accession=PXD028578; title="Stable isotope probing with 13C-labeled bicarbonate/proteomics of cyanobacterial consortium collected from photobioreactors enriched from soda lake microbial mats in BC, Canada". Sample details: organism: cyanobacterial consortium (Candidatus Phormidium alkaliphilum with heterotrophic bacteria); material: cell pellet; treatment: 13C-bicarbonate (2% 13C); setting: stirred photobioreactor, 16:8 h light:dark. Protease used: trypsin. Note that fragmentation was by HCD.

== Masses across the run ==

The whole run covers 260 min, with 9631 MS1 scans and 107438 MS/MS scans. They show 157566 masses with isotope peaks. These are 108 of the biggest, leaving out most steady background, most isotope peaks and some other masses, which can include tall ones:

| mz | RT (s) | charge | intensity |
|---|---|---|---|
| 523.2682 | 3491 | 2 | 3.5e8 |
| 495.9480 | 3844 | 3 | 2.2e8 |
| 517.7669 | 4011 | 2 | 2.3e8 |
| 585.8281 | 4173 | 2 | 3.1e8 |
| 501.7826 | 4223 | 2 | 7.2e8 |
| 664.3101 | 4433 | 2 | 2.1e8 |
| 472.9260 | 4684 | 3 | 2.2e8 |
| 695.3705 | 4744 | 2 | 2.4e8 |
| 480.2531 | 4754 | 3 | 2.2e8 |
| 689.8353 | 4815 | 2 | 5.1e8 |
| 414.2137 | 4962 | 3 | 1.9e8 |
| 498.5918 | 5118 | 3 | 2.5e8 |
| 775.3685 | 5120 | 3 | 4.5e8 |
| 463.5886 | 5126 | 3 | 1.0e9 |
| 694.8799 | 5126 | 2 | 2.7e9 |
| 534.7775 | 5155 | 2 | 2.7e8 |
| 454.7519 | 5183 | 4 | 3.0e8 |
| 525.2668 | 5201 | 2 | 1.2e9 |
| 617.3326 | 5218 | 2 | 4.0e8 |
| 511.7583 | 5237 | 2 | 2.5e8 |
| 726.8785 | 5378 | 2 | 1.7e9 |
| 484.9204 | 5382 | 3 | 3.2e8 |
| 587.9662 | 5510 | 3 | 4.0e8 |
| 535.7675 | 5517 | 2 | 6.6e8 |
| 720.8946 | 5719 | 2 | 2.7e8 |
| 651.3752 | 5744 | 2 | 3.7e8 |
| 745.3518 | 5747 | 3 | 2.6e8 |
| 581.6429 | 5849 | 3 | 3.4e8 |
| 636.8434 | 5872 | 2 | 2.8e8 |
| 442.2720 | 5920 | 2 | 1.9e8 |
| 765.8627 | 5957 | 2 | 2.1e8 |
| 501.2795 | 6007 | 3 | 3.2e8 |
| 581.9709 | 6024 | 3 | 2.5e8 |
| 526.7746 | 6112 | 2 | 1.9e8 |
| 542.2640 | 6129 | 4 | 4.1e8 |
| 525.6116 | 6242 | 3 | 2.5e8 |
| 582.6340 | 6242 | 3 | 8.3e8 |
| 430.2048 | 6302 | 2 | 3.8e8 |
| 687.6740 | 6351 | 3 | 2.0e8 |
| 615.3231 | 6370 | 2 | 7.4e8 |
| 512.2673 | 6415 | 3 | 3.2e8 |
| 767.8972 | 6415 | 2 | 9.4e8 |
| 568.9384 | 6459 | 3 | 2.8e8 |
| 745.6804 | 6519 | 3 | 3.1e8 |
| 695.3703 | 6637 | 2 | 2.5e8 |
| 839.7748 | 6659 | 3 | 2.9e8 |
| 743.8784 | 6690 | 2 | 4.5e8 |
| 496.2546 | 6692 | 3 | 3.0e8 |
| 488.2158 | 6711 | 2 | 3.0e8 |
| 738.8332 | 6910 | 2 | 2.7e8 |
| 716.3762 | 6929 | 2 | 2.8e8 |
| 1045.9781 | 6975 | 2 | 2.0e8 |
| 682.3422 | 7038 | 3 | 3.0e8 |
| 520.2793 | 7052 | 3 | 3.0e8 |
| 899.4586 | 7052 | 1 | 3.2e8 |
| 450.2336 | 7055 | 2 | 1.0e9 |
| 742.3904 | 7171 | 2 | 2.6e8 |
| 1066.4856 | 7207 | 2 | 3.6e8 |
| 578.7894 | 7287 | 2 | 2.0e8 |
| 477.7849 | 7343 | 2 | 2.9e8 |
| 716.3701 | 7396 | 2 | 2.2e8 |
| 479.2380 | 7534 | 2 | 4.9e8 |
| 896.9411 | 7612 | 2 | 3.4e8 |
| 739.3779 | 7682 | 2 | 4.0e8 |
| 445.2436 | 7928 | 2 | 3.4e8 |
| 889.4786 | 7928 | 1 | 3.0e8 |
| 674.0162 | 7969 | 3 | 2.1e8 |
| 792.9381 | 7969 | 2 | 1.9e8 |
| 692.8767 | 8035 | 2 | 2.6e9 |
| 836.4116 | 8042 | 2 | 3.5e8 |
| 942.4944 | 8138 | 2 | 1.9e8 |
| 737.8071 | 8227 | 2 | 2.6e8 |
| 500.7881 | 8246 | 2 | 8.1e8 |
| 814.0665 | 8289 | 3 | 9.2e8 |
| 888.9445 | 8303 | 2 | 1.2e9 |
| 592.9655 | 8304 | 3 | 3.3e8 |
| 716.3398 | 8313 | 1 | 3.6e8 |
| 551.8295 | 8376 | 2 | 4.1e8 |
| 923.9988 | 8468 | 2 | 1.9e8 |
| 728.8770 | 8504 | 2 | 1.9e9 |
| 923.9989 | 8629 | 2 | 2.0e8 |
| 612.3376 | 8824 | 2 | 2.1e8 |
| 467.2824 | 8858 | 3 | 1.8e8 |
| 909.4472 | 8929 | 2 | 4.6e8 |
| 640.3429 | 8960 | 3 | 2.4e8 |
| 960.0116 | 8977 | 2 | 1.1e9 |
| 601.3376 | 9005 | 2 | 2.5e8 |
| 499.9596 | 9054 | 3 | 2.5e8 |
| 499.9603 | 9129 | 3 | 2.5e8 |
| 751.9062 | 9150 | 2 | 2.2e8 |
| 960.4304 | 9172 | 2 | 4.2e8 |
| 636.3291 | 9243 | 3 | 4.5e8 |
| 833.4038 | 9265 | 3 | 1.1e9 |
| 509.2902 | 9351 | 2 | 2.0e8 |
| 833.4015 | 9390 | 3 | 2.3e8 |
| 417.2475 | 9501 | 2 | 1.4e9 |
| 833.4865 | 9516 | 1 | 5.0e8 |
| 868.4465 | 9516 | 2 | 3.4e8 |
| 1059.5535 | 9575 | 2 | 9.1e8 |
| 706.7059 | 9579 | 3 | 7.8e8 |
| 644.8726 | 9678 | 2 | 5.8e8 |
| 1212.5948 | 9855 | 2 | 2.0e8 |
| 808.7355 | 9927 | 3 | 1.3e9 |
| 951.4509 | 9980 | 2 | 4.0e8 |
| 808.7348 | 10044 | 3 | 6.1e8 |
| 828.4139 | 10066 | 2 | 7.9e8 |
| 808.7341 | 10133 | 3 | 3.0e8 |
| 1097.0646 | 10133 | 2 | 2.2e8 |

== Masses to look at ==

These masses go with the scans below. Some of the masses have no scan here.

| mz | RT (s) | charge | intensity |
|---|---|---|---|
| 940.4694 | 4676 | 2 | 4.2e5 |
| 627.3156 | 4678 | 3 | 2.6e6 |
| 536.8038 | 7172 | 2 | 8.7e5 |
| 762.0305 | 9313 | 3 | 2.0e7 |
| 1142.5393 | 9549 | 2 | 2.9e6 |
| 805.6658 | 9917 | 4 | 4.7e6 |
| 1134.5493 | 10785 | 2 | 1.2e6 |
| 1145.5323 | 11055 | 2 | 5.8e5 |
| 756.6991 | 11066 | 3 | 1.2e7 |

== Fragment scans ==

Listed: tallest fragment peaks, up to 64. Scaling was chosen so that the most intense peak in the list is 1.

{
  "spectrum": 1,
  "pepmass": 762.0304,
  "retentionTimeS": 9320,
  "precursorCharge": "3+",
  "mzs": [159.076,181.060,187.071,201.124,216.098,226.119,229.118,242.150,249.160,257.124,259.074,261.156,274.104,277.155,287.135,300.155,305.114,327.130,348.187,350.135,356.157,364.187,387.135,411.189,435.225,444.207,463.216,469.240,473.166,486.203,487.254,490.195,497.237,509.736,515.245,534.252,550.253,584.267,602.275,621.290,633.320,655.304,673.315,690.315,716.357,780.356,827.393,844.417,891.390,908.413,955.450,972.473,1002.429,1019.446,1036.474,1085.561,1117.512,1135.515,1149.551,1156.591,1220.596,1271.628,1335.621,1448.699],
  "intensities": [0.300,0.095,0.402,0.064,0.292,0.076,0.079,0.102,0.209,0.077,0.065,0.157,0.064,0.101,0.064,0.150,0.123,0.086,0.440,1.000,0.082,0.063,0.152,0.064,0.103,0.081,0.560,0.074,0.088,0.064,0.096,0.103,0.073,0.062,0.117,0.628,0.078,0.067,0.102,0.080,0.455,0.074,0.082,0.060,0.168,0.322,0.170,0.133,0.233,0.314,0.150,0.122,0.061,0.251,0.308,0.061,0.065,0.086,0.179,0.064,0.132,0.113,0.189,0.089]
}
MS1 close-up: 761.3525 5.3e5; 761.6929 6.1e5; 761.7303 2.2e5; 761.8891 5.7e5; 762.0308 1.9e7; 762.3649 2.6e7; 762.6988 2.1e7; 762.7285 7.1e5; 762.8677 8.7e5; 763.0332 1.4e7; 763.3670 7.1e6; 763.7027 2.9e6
Labelled peaks:
- a2, 159.076
- b2, 187.071
- internal-LS, 201.124
- internal-SQ, 216.098
- internal-LD, 229.118
- internal-QL, 242.150
- internal-YL-CO, 249.160
- internal-QQ, 257.124
- y2, 261.156
- internal-ADS, 274.104
- internal-YL, 277.155
- internal-ASQ, 287.135
- internal-LDA, 300.155
- y3, 348.187
- b3, 350.135
- internal-YLS, 364.187
- a4, 435.225
- internal-SQLD, 444.207
- b4, 463.216
- y9-H2O 2+, 509.736
- y5, 534.252
- b5, 550.253
- b6, 621.290
- y6, 633.320
- b7-H2O, 690.315
- y7-CH4SO, 716.357
- y7, 780.356
- y8-CH4SO, 844.417
- y8-NH3, 891.390
- y8, 908.413
- y9-CH4SO, 972.473
- y9-NH3, 1019.446
- y9, 1036.474
- y10-CH4SO, 1085.561
- b11-H2O, 1117.512
- y10, 1149.551
- y11-CH4SO, 1156.591
- y11, 1220.596
- y12-CH4SO, 1271.628
- y12, 1335.621
- y13, 1448.699
Proposed sequence: GEYLSASQLDALQQM[Oxidation]VADSNK
Estimated confidence: 99%
Competing matches: n/a

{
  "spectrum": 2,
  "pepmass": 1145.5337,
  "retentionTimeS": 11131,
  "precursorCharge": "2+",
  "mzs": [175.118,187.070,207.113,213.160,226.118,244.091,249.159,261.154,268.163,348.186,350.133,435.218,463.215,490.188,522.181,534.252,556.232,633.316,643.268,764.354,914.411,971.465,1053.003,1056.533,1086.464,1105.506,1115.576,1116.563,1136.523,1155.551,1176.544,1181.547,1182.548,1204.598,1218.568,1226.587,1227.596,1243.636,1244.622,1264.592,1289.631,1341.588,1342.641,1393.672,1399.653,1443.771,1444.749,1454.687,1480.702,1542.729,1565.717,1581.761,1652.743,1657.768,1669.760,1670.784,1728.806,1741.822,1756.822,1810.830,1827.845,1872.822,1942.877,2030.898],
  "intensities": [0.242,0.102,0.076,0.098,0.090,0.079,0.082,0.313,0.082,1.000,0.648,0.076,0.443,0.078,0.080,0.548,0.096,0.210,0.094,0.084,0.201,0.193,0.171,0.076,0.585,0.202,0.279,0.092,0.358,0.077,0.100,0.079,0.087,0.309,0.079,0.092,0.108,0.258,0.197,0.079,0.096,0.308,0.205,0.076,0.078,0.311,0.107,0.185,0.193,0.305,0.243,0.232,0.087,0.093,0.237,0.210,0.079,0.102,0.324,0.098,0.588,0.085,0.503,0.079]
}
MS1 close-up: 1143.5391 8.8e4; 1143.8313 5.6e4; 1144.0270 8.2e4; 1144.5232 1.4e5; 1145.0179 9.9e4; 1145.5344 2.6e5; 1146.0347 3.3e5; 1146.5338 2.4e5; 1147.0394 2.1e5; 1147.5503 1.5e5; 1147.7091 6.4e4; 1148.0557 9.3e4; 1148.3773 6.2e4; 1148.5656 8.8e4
Against scan 1, the neutral mass is about 5.98 Da heavier. Shared peaks include scan 1's b2, b3, b4, y2, y3, y5 and y6. Shifted by that mass: scan 1's y12 to 1341.588, y13 to 1454.687.
Labelled peaks:
- b2, 187.070
- y2, 261.154
- y3, 348.186
- b3, 350.133
- internal-LD[Cation:Na]AL, 435.218
- b4, 463.215
- y5, 534.252
- y6, 633.316
- y7, 764.354
- y17 2+, 914.411
- b10, 1086.464
- parent-H2O 2+, 1136.523
- y11, 1204.598
- y12, 1341.588
- y13, 1454.687
- y14-NH3, 1565.717
- y15-NH3, 1652.743
- y15, 1669.760
- a16, 1728.806
- b16, 1756.822
- b17-NH3, 1810.830
- b17, 1827.845
- b18, 1942.877
Proposed sequence: GEYLSASQLDALQQMVADSNK + a sodium ion in place of a proton (+21.982 Da) (site open)
Estimated confidence: 90%
Competing matches: n/a

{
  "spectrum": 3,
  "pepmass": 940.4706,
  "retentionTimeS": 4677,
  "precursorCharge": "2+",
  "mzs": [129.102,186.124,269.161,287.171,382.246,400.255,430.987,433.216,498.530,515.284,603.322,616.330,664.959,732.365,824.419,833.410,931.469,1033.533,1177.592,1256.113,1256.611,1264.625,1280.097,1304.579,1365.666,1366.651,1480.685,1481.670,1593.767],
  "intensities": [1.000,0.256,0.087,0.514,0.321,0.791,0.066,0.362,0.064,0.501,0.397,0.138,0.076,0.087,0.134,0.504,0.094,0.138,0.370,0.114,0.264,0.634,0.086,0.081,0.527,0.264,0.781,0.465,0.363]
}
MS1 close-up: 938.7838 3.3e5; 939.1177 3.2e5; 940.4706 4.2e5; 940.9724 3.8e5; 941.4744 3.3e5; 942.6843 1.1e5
Labelled peaks:
- internal-GK, 186.124
- b3-H2O, 269.161
- b3, 287.171
- b4-H2O, 382.246
- b4, 400.255
- y4, 433.216
- b5, 515.284
- y6, 603.322
- b6, 616.330
- y7, 732.365
- y8, 833.410
- parent-H2O 2+, 931.469
- y10, 1033.533
- y12, 1177.592
- y13, 1264.625
- y14, 1365.666
- y15, 1480.685
- y16, 1593.767
Proposed sequence: TGKIDTSGSSITEGIGNSR
Estimated confidence: 99%
Competing matches: n/a

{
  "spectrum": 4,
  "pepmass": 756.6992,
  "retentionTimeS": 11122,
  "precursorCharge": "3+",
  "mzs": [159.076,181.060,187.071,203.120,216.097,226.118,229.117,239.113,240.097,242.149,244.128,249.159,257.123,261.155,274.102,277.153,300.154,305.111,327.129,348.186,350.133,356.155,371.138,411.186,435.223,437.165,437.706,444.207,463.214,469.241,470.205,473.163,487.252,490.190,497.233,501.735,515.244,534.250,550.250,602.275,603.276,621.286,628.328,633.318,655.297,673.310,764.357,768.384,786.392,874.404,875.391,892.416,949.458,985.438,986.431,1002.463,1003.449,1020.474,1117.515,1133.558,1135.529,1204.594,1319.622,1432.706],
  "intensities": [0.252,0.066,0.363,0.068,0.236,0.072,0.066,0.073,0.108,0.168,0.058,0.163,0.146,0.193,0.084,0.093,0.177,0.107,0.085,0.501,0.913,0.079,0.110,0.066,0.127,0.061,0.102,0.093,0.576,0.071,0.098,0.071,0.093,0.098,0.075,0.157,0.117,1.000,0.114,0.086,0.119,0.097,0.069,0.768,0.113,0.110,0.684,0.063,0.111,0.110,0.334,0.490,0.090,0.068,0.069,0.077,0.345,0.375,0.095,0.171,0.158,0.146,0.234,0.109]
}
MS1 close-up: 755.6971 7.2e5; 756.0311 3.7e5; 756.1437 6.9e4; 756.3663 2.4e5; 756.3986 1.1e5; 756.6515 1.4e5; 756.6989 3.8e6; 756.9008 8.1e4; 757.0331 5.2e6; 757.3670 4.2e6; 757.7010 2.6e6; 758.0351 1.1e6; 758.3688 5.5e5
Relative to scan 1, this peptide measures about 15.99 Da lighter. The peaks in common include scan 1's b3, b4, b5, b6, y2, y3, y5 and y6. Moved by the same mass: that scan's y7 to 764.357, y8 to 892.416, y9 to 1020.474, y10 to 1133.558, y11 to 1204.594.
Labelled peaks:
- a2, 159.076
- b2, 187.071
- internal-SQ, 216.097
- internal-LD, 229.117
- internal-QL, 242.149
- y2-NH3, 244.128
- internal-YL-CO, 249.159
- internal-QQ, 257.123
- y2, 261.155
- internal-ADS, 274.102
- internal-YL, 277.153
- internal-LDA, 300.154
- y3, 348.186
- b3, 350.133
- a4, 435.223
- y8-H2O 2+, 437.706
- internal-SQLD, 444.207
- b4, 463.214
- y9-H2O 2+, 501.735
- y5, 534.250
- b5, 550.250
- b6-H2O, 603.276
- b6, 621.286
- y6, 633.318
- y7, 764.357
- y8-H2O, 874.404
- y8-NH3, 875.391
- y8, 892.416
- b9, 949.458
- y9-H2O, 1002.463
- y9-NH3, 1003.449
- y9, 1020.474
- b11-H2O, 1117.515
- y10, 1133.558
- b11, 1135.529
- y11, 1204.594
- y12, 1319.622
- y13, 1432.706
Proposed sequence: GEYLSASQLDALQQMVADSNK
Estimated confidence: 99%
Competing matches: n/a

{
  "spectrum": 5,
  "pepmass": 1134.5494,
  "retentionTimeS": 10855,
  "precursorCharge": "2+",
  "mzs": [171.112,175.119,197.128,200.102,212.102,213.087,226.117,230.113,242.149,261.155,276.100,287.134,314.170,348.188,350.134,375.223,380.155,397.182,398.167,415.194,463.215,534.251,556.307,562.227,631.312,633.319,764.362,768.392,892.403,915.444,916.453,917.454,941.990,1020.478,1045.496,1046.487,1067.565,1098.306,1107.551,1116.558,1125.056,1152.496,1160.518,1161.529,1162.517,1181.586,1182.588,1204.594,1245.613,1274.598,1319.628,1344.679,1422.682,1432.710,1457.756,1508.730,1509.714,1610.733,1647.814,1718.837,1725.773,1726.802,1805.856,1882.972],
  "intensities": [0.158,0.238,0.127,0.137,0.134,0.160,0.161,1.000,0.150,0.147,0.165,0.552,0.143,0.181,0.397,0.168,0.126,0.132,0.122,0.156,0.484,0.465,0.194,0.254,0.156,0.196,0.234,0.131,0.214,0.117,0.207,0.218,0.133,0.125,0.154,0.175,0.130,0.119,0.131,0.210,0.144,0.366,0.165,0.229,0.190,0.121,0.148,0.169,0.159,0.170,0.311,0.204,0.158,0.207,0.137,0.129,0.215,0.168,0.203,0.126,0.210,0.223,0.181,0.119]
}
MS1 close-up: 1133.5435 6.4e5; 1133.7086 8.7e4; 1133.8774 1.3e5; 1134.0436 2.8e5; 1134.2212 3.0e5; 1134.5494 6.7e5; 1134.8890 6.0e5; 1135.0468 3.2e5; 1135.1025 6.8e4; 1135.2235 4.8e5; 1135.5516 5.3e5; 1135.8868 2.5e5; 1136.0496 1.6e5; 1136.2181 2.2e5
Same neutral mass as scan 4, at another charge, but 4 min earlier. Recurring here: that scan's y3, y5, y6, y7, y9, y11, y12 and y13.
Labelled peaks:
- y2, 261.155
- internal-ASQ, 287.134
- y3, 348.188
- b3, 350.134
- b4, 463.215
- y5, 534.251
- y6, 633.319
- y7, 764.362
- y9, 1020.478
- b10-H2O, 1046.487
- y11, 1204.594
- y12, 1319.628
- y13, 1432.710
- y15, 1647.814
- y16, 1718.837
- b17, 1805.856
Proposed sequence: GEYLSASQLDALQQMVADSNK
Estimated confidence: 99%
Competing matches: n/a

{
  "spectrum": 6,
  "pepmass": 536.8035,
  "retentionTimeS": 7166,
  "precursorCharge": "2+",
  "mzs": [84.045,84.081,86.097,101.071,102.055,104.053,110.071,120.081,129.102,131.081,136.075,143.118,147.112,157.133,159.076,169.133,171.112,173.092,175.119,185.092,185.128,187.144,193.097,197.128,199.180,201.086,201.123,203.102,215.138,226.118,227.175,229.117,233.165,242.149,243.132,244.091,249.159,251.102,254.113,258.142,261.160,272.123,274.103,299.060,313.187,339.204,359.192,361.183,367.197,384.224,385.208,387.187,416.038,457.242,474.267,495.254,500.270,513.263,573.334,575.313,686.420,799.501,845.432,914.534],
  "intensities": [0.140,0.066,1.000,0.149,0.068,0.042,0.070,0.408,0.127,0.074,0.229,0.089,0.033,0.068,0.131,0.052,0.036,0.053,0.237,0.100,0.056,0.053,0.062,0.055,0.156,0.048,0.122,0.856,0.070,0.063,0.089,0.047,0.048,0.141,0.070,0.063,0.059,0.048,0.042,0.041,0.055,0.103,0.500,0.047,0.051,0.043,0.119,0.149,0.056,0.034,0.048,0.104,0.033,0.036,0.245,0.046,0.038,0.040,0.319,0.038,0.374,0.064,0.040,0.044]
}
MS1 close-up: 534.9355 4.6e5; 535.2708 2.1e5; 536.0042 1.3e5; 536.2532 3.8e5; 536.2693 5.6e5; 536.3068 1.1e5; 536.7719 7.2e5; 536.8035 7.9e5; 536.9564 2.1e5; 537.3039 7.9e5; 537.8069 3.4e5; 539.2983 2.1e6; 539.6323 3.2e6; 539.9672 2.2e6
Labelled peaks:
- Imm-E-H2O, 84.045
- Imm-L/I, 86.097
- Imm-E, 102.055
- a2, 131.081
- internal-LG-CO, 143.118
- b2, 159.076
- internal-LG, 171.112
- y1, 175.119
- internal-IL-CO, 199.180
- internal-DI-CO, 201.123
- internal-IL, 227.175
- internal-DI, 229.117
- b3, 274.103
- a4, 359.192
- y3, 361.183
- b4, 387.187
- y4-NH3, 457.242
- y4, 474.267
- b5, 500.270
- y5, 573.334
- y6, 686.420
- y7, 799.501
- y8, 914.534
Proposed sequence: TGDILVLGER
Estimated confidence: 99%
Competing matches: n/a

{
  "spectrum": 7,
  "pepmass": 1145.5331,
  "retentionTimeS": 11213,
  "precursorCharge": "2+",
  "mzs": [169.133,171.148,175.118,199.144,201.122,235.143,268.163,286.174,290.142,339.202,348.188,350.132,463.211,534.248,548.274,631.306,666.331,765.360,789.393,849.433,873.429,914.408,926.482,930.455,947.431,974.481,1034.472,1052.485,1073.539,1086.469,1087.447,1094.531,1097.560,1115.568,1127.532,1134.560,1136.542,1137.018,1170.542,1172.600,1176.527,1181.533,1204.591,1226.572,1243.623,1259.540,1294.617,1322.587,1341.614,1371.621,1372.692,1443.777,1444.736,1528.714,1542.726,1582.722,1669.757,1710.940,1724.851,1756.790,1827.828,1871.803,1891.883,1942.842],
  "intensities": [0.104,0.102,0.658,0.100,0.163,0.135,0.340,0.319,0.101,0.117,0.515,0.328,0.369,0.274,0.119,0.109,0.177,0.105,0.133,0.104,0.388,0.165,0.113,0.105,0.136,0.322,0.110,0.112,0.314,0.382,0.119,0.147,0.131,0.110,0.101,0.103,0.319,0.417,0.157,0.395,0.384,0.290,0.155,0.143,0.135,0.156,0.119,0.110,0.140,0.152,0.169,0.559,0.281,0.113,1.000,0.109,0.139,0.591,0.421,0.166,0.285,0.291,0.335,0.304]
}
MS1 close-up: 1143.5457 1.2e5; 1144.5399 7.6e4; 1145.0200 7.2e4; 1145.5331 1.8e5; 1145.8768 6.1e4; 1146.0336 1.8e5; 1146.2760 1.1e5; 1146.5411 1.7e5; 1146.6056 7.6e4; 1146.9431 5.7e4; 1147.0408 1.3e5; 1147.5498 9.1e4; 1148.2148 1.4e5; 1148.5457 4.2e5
The same precursor as scan 2. The peaks in common include scan 2's b17, b18, y3, y5, y11, y12, y15 and y17 2+.
Labelled peaks:
- y3, 348.188
- b3, 350.132
- b4, 463.211
- y5, 534.248
- y17 2+, 914.408
- y19 2+, 1052.485
- b10, 1086.469
- y10-H2O, 1115.568
- parent-H2O 2+, 1136.542
- parent-NH3 2+, 1137.018
- y11, 1204.591
- y12, 1341.614
- y14, 1582.722
- y15, 1669.757
- b16, 1756.790
- b17, 1827.828
- b18, 1942.842
Proposed sequence: GEYLSASQLDALQQMVADSNK + a sodium ion in place of a proton (+21.982 Da) (site open)
Estimated confidence: 90%
Competing matches: n/a

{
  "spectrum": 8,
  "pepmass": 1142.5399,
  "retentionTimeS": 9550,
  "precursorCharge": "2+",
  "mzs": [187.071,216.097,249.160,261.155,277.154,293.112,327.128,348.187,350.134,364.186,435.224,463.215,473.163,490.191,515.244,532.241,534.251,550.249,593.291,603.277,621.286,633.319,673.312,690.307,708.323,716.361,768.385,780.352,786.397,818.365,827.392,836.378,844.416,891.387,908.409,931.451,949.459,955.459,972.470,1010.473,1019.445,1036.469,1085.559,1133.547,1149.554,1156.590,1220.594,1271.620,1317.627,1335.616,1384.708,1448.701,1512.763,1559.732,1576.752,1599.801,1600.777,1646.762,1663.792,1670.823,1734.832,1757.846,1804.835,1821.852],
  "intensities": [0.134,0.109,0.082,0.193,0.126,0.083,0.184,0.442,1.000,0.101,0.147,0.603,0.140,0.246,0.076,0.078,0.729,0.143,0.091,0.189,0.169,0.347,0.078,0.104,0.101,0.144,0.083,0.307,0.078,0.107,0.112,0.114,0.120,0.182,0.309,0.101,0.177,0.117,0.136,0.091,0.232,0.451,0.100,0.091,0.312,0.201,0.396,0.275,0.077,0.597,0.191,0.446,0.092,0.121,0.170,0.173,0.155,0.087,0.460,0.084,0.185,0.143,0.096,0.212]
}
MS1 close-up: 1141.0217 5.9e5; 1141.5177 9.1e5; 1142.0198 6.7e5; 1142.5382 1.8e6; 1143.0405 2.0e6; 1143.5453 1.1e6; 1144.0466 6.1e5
Same neutral mass as scan 1, at another charge, but 4 min later. The peaks in common include scan 1's y6, y7, y8, y9, y10, y11, y12 and y13.
Labelled peaks:
- b2, 187.071
- internal-SQ, 216.097
- internal-YL-CO, 249.160
- y2, 261.155
- internal-YL, 277.154
- internal-EY, 293.112
- y3, 348.187
- b3, 350.134
- internal-YLS, 364.186
- a4, 435.224
- b4, 463.215
- b5-H2O, 532.241
- y5, 534.251
- b5, 550.249
- a6, 593.291
- b6-H2O, 603.277
- b6, 621.286
- y6, 633.319
- b7-H2O, 690.307
- b7, 708.323
- y7-CH4SO, 716.361
- y7, 780.352
- b8-H2O, 818.365
- b8, 836.378
- y8-CH4SO, 844.416
- y8-NH3, 891.387
- y8, 908.409
- b9-H2O, 931.451
- b9, 949.459
- y9-CH4SO, 972.470
- y9-NH3, 1019.445
- y9, 1036.469
- y10-CH4SO, 1085.559
- y10, 1149.554
- y11-CH4SO, 1156.590
- y11, 1220.594
- y12-CH4SO, 1271.620
- y12, 1335.616
- y13-CH4SO, 1384.708
- y13, 1448.701
- y14-CH4SO, 1512.763
- y14-NH3, 1559.732
- y14, 1576.752
- y15-CH4SO, 1599.801
- y15-NH3, 1646.762
- y15, 1663.792
- y16-CH4SO, 1670.823
- y16, 1734.832
- b17-NH3, 1804.835
- b17, 1821.852
Proposed sequence: GEYLSASQLDALQQM[Oxidation]VADSNK
Estimated confidence: 99%
Competing matches: n/a

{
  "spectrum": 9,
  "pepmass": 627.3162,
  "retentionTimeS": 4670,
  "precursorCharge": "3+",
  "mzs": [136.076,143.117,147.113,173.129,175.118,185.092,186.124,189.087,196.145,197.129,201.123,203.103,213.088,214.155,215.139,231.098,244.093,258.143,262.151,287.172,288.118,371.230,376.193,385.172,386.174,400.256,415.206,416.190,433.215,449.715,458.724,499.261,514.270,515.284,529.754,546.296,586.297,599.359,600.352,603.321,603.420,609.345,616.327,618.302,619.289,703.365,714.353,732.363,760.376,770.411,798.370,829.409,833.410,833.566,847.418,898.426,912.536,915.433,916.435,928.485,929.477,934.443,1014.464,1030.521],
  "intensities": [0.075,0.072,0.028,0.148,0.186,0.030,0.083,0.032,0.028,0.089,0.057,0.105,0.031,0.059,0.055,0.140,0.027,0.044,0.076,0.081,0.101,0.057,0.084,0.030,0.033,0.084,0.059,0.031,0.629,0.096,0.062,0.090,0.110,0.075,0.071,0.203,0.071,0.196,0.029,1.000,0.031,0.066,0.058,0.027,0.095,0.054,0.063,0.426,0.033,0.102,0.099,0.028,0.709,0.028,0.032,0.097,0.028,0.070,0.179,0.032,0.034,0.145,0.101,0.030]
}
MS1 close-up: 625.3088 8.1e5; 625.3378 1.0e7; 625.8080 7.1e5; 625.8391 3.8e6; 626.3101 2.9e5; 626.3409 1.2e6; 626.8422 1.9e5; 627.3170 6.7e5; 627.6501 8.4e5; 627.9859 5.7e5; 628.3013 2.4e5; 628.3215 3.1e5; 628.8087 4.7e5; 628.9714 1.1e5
The same neutral mass as scan 3, in a different charge state and at about the same time. Shared peaks include scan 3's b3, b4, b5, b6, y4, y6, y7 and y8.
Labelled peaks:
- internal-SI-CO, 173.129
- y1, 175.118
- internal-GK, 186.124
- internal-TS, 189.087
- internal-IT-H2O, 197.129
- internal-SI, 201.123
- internal-TE-CO, 203.103
- internal-TE-H2O, 213.088
- internal-IT, 215.139
- internal-TE, 231.098
- b5 2+, 258.143
- y2, 262.151
- b3, 287.172
- internal-TEG, 288.118
- y3, 376.193
- b4, 400.256
- y4-H2O, 415.206
- y4-NH3, 416.190
- y4, 433.215
- b10-H2O 2+, 458.724
- b5, 515.284
- y5, 546.296
- y6-NH3, 586.297
- y6, 603.321
- b6, 616.327
- b7, 703.365
- y7-H2O, 714.353
- y7, 732.363
- b8, 760.376
- b9-H2O, 829.409
- y8, 833.410
- b9, 847.418
- b10-H2O, 916.435
- y9-H2O, 928.485
- y9-NH3, 929.477
- b10, 934.443
- b11-NH3, 1030.521
Proposed sequence: TGKIDTSGSSITEGIGNSR
Estimated confidence: 99%
Competing matches: n/a

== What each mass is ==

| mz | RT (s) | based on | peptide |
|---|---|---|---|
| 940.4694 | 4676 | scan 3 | TGKIDTSGSSITEGIGNSR |
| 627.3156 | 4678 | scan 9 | TGKIDTSGSSITEGIGNSR |
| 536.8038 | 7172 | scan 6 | TGDILVLGER |
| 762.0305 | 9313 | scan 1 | GEYLSASQLDALQQM[Oxidation]VADSNK |
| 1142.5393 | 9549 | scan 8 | GEYLSASQLDALQQM[Oxidation]VADSNK |
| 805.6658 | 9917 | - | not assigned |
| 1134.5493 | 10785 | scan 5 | GEYLSASQLDALQQMVADSNK |
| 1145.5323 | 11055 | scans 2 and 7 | GEYLSASQLDALQQMVADSNK + a sodium ion in place of a proton (+21.982 Da) (site open) |
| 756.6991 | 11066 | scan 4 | GEYLSASQLDALQQMVADSNK |